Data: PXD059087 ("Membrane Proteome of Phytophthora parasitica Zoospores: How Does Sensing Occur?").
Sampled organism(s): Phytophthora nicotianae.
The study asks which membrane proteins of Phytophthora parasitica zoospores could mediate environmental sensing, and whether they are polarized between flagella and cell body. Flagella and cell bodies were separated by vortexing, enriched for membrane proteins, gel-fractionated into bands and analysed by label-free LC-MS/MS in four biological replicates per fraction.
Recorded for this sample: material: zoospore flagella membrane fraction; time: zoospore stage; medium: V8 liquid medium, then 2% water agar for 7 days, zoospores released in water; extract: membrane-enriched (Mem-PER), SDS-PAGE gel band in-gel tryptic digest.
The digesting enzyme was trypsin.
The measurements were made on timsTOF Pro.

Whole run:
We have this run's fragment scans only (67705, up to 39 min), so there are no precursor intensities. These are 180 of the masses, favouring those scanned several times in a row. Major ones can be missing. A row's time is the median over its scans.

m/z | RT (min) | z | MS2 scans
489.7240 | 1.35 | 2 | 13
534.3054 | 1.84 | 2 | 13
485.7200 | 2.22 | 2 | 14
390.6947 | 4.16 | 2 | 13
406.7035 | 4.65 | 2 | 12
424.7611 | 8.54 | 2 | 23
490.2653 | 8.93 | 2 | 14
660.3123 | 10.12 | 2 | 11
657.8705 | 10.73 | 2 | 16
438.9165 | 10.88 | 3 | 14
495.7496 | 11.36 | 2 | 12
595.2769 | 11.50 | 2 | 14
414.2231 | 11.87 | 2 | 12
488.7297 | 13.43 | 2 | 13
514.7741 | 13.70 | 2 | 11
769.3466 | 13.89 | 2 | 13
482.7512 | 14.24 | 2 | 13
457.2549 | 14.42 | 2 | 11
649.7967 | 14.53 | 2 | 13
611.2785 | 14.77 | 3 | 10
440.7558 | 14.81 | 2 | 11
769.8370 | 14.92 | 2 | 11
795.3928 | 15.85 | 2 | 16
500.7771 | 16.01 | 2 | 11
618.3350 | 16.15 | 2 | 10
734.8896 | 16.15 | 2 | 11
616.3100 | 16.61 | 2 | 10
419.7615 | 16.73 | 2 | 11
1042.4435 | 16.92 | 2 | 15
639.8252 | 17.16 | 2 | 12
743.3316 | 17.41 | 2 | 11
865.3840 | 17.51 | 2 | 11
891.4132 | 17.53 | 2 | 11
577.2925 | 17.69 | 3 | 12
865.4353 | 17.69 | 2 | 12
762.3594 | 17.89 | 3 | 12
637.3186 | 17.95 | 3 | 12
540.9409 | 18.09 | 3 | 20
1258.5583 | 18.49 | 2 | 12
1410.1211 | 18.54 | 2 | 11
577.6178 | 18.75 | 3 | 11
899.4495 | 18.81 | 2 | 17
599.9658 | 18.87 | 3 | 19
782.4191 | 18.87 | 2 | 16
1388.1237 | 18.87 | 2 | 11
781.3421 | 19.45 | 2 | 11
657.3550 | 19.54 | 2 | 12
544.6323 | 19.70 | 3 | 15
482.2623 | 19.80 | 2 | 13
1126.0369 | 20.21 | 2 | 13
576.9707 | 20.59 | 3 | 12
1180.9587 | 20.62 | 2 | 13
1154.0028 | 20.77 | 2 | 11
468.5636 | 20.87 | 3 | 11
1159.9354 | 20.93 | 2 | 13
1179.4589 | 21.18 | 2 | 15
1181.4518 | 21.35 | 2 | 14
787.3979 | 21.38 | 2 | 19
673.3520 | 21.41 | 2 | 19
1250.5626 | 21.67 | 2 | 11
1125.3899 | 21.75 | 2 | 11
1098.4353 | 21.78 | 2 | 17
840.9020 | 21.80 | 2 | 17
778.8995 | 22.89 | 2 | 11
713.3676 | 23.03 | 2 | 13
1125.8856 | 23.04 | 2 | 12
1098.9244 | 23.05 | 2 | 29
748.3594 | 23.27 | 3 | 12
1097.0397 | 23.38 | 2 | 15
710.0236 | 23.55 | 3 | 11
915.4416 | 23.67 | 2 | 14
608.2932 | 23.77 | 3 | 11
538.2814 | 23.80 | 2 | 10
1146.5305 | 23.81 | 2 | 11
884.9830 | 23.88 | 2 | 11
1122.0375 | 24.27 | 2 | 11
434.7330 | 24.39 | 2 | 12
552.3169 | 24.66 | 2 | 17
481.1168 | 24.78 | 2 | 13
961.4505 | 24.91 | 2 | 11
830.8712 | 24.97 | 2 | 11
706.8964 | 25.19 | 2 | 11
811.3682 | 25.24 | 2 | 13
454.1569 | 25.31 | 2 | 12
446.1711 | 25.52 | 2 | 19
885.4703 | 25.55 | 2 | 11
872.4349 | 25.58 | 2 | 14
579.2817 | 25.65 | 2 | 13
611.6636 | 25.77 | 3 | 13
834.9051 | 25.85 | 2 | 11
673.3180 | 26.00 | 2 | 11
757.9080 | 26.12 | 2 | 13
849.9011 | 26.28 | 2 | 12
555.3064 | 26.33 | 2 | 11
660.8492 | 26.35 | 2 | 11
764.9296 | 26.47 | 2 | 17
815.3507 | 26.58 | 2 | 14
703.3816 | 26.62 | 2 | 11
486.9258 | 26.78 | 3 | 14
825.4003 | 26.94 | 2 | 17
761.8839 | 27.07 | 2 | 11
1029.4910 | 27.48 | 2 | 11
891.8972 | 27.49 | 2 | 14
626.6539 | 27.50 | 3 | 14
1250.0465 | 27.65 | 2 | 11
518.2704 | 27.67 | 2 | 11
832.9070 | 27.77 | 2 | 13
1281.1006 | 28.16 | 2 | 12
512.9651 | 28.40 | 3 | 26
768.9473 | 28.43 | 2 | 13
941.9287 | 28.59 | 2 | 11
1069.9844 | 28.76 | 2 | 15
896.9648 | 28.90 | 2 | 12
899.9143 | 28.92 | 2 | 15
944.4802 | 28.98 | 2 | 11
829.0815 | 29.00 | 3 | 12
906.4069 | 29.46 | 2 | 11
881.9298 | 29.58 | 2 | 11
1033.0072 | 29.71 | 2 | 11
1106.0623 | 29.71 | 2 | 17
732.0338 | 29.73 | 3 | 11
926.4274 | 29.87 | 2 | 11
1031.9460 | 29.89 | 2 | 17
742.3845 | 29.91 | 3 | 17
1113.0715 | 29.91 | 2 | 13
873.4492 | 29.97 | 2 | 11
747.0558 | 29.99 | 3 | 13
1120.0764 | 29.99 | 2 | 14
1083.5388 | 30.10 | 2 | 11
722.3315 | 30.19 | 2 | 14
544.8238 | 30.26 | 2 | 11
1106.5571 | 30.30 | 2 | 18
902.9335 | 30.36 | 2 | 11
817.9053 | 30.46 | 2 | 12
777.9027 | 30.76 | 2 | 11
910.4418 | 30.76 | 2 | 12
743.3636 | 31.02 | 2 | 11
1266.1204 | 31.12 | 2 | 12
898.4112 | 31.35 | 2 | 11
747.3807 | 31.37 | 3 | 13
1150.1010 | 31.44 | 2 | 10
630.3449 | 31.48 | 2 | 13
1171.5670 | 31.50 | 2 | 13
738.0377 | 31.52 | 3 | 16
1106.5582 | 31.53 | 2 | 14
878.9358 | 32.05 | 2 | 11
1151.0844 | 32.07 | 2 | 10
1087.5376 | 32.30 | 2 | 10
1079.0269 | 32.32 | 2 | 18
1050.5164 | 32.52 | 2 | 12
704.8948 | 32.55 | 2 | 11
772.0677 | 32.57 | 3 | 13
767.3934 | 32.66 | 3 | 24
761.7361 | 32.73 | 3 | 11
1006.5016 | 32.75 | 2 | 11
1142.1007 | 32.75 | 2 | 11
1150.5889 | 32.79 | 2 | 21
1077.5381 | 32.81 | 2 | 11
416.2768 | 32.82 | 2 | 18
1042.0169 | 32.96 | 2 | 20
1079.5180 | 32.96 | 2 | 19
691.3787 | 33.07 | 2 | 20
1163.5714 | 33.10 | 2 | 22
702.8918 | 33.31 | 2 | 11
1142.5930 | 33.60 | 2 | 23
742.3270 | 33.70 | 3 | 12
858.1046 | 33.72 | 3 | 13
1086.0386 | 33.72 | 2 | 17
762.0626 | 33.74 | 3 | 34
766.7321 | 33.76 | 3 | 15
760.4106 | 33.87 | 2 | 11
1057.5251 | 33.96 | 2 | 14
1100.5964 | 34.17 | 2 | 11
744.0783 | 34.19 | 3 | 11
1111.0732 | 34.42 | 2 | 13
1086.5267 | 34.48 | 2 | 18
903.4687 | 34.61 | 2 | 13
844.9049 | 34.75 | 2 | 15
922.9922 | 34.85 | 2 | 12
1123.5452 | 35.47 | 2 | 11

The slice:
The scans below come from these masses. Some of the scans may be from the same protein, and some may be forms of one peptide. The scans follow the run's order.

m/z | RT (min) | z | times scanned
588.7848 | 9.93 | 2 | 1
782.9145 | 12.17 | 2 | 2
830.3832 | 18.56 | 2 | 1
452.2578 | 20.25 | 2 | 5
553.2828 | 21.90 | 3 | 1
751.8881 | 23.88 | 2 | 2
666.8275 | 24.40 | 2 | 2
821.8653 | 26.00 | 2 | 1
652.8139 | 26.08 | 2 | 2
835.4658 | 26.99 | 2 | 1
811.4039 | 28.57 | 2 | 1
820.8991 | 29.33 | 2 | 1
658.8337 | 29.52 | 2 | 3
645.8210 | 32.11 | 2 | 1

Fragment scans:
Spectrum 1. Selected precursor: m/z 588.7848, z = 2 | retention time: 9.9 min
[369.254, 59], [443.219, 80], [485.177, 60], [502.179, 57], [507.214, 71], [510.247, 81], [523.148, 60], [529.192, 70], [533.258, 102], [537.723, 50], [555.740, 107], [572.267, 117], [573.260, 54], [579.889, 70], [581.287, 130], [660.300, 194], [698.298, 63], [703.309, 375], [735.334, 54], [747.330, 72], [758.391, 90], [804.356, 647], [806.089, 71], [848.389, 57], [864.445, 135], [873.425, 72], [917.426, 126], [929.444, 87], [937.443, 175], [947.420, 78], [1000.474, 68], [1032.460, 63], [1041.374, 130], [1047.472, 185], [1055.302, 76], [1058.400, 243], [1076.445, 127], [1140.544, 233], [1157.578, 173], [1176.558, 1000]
Fragment assignments: 443.219 = y3, 572.267 = y4, 703.309 = y5, 804.356 = y6, 1000.474 = y8-H2O, 1176.558 = parent, 529.192 = internal MEHM
Ranking: {"TGTITMEHMR": "confident, 99%"}
Protein: Voltage-gated Ion Channel (VIC) Superfamily (AM587_10007864, W2IPR5)

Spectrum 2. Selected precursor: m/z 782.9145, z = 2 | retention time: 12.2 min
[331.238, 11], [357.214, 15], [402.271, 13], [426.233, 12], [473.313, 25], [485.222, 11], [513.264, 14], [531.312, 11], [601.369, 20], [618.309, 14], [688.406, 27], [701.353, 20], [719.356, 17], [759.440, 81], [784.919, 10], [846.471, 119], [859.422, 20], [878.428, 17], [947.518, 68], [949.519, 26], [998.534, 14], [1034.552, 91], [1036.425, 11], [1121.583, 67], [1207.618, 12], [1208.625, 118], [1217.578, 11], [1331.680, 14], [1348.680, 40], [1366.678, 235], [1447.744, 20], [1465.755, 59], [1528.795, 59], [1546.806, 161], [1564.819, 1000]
Fragment assignments: 331.238 = y3, 402.271 = y4, 473.313 = y5, 601.369 = y6, 688.406 = y7, 759.440 = y8, 846.471 = y9, 947.518 = y10, 1034.552 = y11, 1121.583 = y12, 1208.625 = y13, 1366.678 = y15, 1465.755 = y16, 357.214 = b4, 618.309 = b7, 719.356 = b8, 1348.680 = y15-H2O, 1447.744 = y16-H2O, 426.233 = b5-H2O, 513.264 = b6-H2O, 701.353 = b8-H2O, 859.422 = b10-H2O, 1217.578 = b14-NH3, 1564.819 = parent
Ranking: {"VVGTSSSTSASQAAALK": "confident, 99%"}
Protein: Voltage-gated Ion Channel (VIC) Superfamily (AM587_10007864, W2IPR5)

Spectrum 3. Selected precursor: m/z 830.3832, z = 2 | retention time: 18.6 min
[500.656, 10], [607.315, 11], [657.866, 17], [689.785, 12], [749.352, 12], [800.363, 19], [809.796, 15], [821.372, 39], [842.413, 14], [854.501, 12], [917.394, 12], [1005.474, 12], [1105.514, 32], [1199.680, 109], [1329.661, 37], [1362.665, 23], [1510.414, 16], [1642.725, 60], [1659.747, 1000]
Fragment assignments: 1105.514 = y9, 1362.665 = y12, 821.372 = parent-H2O 2+, 1659.747 = parent
Ranking: {"C(cam)HSAVTYDISSYTR": "possible, 60%"}
Protein: Voltage-gated Ion Channel (VIC) Superfamily (AM587_10007864, W2IPR5), if the peptide is right

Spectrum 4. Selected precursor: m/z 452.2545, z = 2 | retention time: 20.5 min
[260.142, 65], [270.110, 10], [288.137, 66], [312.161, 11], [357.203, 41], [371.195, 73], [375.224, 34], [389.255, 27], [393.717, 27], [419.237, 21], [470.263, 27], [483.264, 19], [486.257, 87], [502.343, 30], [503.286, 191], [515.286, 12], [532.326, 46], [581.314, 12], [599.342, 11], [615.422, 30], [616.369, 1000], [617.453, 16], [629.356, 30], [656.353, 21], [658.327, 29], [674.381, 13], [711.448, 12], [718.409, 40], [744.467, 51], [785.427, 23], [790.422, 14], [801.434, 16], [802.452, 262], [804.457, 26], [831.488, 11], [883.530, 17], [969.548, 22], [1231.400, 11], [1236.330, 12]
Fragment assignments: 375.224 = y3, 503.286 = y4, 616.369 = y5, 802.452 = y6, 288.137 = b2, 658.327 = b5, 486.257 = y4-NH3, 599.342 = y5-NH3, 785.427 = y6-NH3, 260.142 = a2, 371.195 = internal LQE, 470.263 = internal LQEV
Ranking: {"TWLQEVK": "probable, 95%"}
Protein: Voltage-gated Ion Channel (VIC) Superfamily (AM587_10007864, W2IPR5)

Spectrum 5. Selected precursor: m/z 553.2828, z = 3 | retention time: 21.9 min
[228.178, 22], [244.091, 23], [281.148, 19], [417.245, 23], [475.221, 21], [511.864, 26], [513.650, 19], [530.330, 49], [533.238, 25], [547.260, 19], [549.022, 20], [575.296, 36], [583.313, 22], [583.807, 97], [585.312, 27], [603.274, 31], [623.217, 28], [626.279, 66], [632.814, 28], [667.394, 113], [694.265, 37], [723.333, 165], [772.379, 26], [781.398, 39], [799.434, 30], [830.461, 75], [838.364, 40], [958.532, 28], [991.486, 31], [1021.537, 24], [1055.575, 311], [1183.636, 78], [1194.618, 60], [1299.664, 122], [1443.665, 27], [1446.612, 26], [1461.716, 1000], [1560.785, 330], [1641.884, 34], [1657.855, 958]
Fragment assignments: 417.245 = y3, 530.330 = y4, 667.394 = y5, 830.461 = y6, 1055.575 = y8, 1183.636 = y9, 1461.716 = y11, 1560.785 = y12, 475.221 = b4, 603.274 = b5, 583.313 = y9-H2O 2+, 583.807 = y9-NH3 2+, 772.379 = y12-NH3 2+
Ranking: {"PVYDQPQYHILER": "confident, 99%"}
Protein: K+ channel protein (AM587_10012942, A0A0W8BZ46)

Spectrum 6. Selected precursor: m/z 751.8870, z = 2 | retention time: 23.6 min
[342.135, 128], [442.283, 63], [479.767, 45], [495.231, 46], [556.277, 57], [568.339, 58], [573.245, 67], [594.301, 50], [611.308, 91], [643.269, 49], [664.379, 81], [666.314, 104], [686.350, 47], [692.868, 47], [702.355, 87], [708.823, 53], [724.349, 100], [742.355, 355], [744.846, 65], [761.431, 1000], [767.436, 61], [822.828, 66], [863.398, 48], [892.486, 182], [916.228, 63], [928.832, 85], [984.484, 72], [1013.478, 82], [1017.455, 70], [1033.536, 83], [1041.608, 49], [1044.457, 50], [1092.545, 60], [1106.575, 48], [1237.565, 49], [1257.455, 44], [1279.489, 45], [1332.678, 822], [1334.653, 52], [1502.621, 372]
Fragment assignments: 664.379 = y6, 761.431 = y7, 892.486 = y8, 1106.575 = y10, 1332.678 = y12, 702.355 = y13 2+, 611.308 = b6, 742.355 = b7, 724.349 = b7-H2O, 342.135 = internal PED
Ranking: {"VAPEDVMPPPPPTR": "probable, 90%"}
Protein: Voltage-gated Ion Channel (VIC) Superfamily (AM587_10007864, W2IPR5)

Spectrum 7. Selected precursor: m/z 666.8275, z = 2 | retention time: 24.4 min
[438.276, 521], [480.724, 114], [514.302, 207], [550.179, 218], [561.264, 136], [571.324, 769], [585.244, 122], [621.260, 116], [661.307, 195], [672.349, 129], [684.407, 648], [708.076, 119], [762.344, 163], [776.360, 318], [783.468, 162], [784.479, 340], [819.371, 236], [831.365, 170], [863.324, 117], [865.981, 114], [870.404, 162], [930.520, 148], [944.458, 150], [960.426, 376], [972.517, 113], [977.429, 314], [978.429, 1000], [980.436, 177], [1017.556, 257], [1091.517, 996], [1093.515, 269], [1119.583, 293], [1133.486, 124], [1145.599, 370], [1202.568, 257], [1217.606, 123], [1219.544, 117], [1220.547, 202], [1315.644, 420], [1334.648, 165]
Fragment assignments: 514.302 = y4, 571.324 = y5, 684.407 = y6, 783.468 = y7, 930.520 = y8, 1017.556 = y9, 1217.606 = y11, 550.179 = b5, 762.344 = b7, 819.371 = b8
Ranking: {"DAESM(ox)VIGPIER": "confident, 99%"}
Protein: Voltage-gated Ion Channel (VIC) Superfamily (AM587_10007864, W2IPR5)

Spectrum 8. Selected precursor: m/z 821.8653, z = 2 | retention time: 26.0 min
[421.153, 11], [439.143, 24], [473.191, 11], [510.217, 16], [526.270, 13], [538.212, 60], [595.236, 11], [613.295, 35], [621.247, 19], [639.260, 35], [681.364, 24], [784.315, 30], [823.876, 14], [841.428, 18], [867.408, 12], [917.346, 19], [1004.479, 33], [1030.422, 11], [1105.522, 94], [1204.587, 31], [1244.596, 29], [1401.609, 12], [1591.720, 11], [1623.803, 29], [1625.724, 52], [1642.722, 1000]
Fragment assignments: 526.270 = y4, 613.295 = y5, 1004.479 = y8, 1105.522 = y9, 1204.587 = y10, 439.143 = b4, 538.212 = b5, 639.260 = b6, 917.346 = b8, 1030.422 = b9, 621.247 = b6-H2O, 784.315 = b7-H2O, 510.217 = a5, 1642.722 = parent
Ranking: {"C(pyrocam)HSAVTYDISSYTR": "unlikely, 35%"}
Protein: Voltage-gated Ion Channel (VIC) Superfamily (AM587_10007864, W2IPR5), if the peptide is right

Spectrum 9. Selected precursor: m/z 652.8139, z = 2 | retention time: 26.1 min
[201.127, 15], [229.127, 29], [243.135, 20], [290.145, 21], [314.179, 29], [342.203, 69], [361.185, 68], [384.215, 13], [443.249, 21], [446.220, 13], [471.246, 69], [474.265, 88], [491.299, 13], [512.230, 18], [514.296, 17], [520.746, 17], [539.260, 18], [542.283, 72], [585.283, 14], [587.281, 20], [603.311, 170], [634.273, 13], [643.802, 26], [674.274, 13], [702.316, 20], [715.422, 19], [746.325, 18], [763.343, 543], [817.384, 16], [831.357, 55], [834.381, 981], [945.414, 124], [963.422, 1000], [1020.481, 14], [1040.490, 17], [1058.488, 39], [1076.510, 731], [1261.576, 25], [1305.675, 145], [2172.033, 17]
Fragment assignments: 290.145 = y2, 361.185 = y3, 474.265 = y4, 603.311 = y5, 763.343 = y6, 834.381 = y7, 963.422 = y8, 1076.510 = y9, 342.203 = b3, 471.246 = b4, 542.283 = b5, 702.316 = b6, 831.357 = b7, 945.414 = y8-H2O, 1058.488 = y9-H2O, 443.249 = a4, 643.802 = parent-H2O 2+, 243.135 = internal IE
Ranking: {"DIIEAC(cam)EIADR": "confident, 99%"}
Protein: K+ channel protein (AM587_10012942, A0A0W8BZ46)

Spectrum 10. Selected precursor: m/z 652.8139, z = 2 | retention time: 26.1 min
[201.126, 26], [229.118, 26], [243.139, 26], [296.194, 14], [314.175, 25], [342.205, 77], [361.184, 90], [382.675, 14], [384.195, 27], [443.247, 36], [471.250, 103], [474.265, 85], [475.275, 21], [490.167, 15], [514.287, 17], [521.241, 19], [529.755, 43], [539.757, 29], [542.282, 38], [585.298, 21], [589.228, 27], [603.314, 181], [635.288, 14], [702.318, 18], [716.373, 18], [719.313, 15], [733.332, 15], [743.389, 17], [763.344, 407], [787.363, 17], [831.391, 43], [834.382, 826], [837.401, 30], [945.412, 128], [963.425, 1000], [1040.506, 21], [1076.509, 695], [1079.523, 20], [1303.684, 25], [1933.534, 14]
The same precursor as scan 9 and at about the same time. Shared peaks include that scan's b6, y3, y4, y5, y6, y7, y8 and y9.
Fragment assignments: 361.184 = y3, 474.265 = y4, 603.314 = y5, 763.344 = y6, 834.382 = y7, 963.425 = y8, 1076.509 = y9, 229.118 = b2, 342.205 = b3, 471.250 = b4, 542.282 = b5, 702.318 = b6, 585.298 = y5-H2O, 945.412 = y8-H2O, 529.755 = y9-H2O 2+, 201.126 = a2, 514.287 = a5, 314.175 = internal IEA
Ranking: {"DIIEAC(cam)EIADR": "confident, 99%"}
Protein: K+ channel protein (AM587_10012942, A0A0W8BZ46)

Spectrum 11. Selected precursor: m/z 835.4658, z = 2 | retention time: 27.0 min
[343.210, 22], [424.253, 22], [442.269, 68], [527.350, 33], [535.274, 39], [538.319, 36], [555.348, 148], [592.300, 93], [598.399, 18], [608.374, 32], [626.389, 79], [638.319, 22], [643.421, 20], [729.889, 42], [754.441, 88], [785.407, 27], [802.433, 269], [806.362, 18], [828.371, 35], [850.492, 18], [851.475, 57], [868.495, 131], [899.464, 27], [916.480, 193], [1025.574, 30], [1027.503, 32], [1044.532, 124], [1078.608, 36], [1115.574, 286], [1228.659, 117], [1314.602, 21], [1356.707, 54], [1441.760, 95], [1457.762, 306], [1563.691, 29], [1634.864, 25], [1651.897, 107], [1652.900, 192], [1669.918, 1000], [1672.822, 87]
Fragment assignments: 535.274 = y5, 592.300 = y6, 802.433 = y8, 916.480 = y9, 1044.532 = y10, 1115.574 = y11, 1228.659 = y12, 1356.707 = y13, 1457.762 = y14, 442.269 = b4, 555.348 = b5, 626.389 = b6, 754.441 = b7, 868.495 = b8, 1078.608 = b10, 785.407 = y8-NH3, 899.464 = y9-NH3, 1027.503 = y10-NH3, 424.253 = b4-H2O, 538.319 = b5-NH3, 608.374 = b6-H2O, 850.492 = b8-H2O, 851.475 = b8-NH3, 1669.918 = parent
Ranking: {"LVTQLAQNPLGSTEAK": "confident, 99%"}
Protein: Voltage-gated Ion Channel (VIC) Superfamily (AM587_10007864, W2IPR5)

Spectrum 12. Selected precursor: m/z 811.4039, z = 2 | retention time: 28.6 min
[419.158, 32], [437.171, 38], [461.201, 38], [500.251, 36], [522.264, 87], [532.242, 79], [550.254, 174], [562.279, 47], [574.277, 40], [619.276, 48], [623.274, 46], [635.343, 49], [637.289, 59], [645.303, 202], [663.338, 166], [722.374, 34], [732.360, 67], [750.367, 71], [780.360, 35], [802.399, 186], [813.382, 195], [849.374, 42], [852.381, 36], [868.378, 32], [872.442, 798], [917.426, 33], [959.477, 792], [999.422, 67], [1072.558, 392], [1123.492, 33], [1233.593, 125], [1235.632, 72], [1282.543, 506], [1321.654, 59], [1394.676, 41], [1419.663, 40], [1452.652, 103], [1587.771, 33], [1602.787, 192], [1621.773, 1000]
Fragment assignments: 562.279 = y5, 872.442 = y8, 959.477 = y9, 1072.558 = y10, 1235.632 = y11, 550.254 = b5, 663.338 = b6, 750.367 = b7, 532.242 = b5-H2O, 732.360 = b7-H2O, 635.343 = a6, 722.374 = a7, 802.399 = parent-H2O 2+, 437.171 = internal DASY
Ranking: {"IDASYLSPNVNMAAR": "probable, 90%"}
Protein: Voltage-gated Ion Channel (VIC) Superfamily (AM587_10007864, W2IPR5)

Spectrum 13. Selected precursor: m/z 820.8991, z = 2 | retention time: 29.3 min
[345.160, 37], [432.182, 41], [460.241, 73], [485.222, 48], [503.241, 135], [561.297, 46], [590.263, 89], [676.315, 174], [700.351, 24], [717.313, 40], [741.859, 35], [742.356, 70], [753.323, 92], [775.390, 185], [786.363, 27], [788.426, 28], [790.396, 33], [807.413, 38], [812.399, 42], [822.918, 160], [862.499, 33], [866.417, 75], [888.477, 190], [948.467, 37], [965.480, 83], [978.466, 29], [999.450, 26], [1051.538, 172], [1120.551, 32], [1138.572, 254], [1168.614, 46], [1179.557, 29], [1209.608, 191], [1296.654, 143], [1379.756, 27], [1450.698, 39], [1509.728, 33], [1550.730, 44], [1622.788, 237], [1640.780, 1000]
Fragment assignments: 460.241 = y4, 561.297 = y5, 676.315 = y6, 775.390 = y7, 888.477 = y8, 1051.538 = y9, 1138.572 = y10, 1209.608 = y11, 1296.654 = y12, 741.859 = y13 2+, 345.160 = b3, 432.182 = b4, 590.263 = b6, 753.323 = b7, 866.417 = b8, 965.480 = b9, 1120.551 = y10-H2O, 485.222 = b5-H2O, 812.399 = parent-NH3 2+
Ranking: {"TGWSASYLVDTPTDK": "confident, 99%"}
Protein: Voltage-gated Ion Channel (VIC) Superfamily (AM587_10007864, W2IPR5)

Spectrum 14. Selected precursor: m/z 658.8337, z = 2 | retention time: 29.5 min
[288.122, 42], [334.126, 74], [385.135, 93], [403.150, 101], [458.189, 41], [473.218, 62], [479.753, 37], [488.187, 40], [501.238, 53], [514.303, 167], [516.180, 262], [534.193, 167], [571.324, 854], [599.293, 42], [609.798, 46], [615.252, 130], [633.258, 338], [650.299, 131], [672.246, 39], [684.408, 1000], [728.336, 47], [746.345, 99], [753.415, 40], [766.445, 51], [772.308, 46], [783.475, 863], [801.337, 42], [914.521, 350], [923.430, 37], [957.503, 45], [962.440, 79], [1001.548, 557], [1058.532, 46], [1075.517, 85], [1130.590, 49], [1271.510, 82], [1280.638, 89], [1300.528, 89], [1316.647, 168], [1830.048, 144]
Against scan 7, this peptide measures about 15.99 Da lighter. The peaks in common include scan 7's y4, y5, y6 and y7. Shifted by that mass: scan 7's b5 to 534.193, b7 to 746.345, y8 to 914.521, y9 to 1001.548.
Fragment assignments: 514.303 = y4, 571.324 = y5, 684.408 = y6, 783.475 = y7, 914.521 = y8, 1001.548 = y9, 1130.590 = y10, 403.150 = b4, 534.193 = b5, 633.258 = b6, 746.345 = b7, 766.445 = y7-NH3, 385.135 = b4-H2O, 516.180 = b5-H2O, 615.252 = b6-H2O, 728.336 = b7-H2O, 288.122 = a3
Ranking: {"DAESMVIGPIER": "confident, 99%"}
Protein: Voltage-gated Ion Channel (VIC) Superfamily (AM587_10007864, W2IPR5)

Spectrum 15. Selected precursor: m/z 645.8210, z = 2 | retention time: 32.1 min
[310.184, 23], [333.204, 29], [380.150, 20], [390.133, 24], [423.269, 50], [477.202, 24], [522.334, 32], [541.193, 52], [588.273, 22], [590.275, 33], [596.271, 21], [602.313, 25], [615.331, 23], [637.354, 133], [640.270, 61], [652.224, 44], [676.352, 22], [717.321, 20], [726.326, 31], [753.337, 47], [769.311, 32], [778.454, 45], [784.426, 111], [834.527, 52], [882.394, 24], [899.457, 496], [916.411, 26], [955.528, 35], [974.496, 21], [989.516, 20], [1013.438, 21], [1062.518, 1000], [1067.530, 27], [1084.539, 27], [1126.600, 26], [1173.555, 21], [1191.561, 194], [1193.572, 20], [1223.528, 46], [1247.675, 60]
Fragment assignments: 522.334 = y4, 637.354 = y5, 784.426 = y6, 899.457 = y7, 1062.518 = y8, 1191.561 = y9, 596.271 = y9 2+, 769.311 = b6, 1173.555 = y9-H2O, 477.202 = internal DFDV, 541.193 = internal YDFD
Ranking: {"VEYDFDVLYK": "confident, 99%"}
Protein: K+ channel protein (AM587_10012942, A0A0W8BZ46)

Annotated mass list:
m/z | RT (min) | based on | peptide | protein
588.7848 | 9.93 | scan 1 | TGTITMEHMR | Voltage-gated Ion Channel (VIC) Superfamily (W2IPR5)
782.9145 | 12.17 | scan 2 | VVGTSSSTSASQAAALK | Voltage-gated Ion Channel (VIC) Superfamily (W2IPR5)
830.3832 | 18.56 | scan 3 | C(cam)HSAVTYDISSYTR (uncertain) | Voltage-gated Ion Channel (VIC) Superfamily (W2IPR5), if the peptide is right
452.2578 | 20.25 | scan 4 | TWLQEVK | Voltage-gated Ion Channel (VIC) Superfamily (W2IPR5)
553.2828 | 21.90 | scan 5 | PVYDQPQYHILER | K+ channel protein (A0A0W8BZ46)
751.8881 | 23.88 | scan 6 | VAPEDVMPPPPPTR | Voltage-gated Ion Channel (VIC) Superfamily (W2IPR5)
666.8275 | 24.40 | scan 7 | DAESM(ox)VIGPIER | Voltage-gated Ion Channel (VIC) Superfamily (W2IPR5)
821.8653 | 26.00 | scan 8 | C(pyrocam)HSAVTYDISSYTR (only a guess) | Voltage-gated Ion Channel (VIC) Superfamily (W2IPR5), if the peptide is right
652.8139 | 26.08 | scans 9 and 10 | DIIEAC(cam)EIADR | K+ channel protein (A0A0W8BZ46)
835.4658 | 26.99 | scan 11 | LVTQLAQNPLGSTEAK | Voltage-gated Ion Channel (VIC) Superfamily (W2IPR5)
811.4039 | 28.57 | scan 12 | IDASYLSPNVNMAAR | Voltage-gated Ion Channel (VIC) Superfamily (W2IPR5)
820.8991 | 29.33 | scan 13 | TGWSASYLVDTPTDK | Voltage-gated Ion Channel (VIC) Superfamily (W2IPR5)
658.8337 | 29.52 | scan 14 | DAESMVIGPIER | Voltage-gated Ion Channel (VIC) Superfamily (W2IPR5)
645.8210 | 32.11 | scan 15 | VEYDFDVLYK | K+ channel protein (A0A0W8BZ46)

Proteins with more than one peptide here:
- Scans 1, 2, 4, 6, 7, 11, 12, 13 and 14: 8 peptides of Voltage-gated Ion Channel (VIC) Superfamily (AM587_10007864, W2IPR5). These scans cover residues 58-71, 169-185, 289-298, 327-333, 358-372, 444-455, 459-474 and 709-723 of its 883 residues. Scans 3 and 8 may belong here too.
- Scans 5, 9, 10 and 15: 3 peptides of K+ channel protein (AM587_10012942, A0A0W8BZ46). These scans cover residues 170-180, 186-198 and 201-210 of its 349 residues.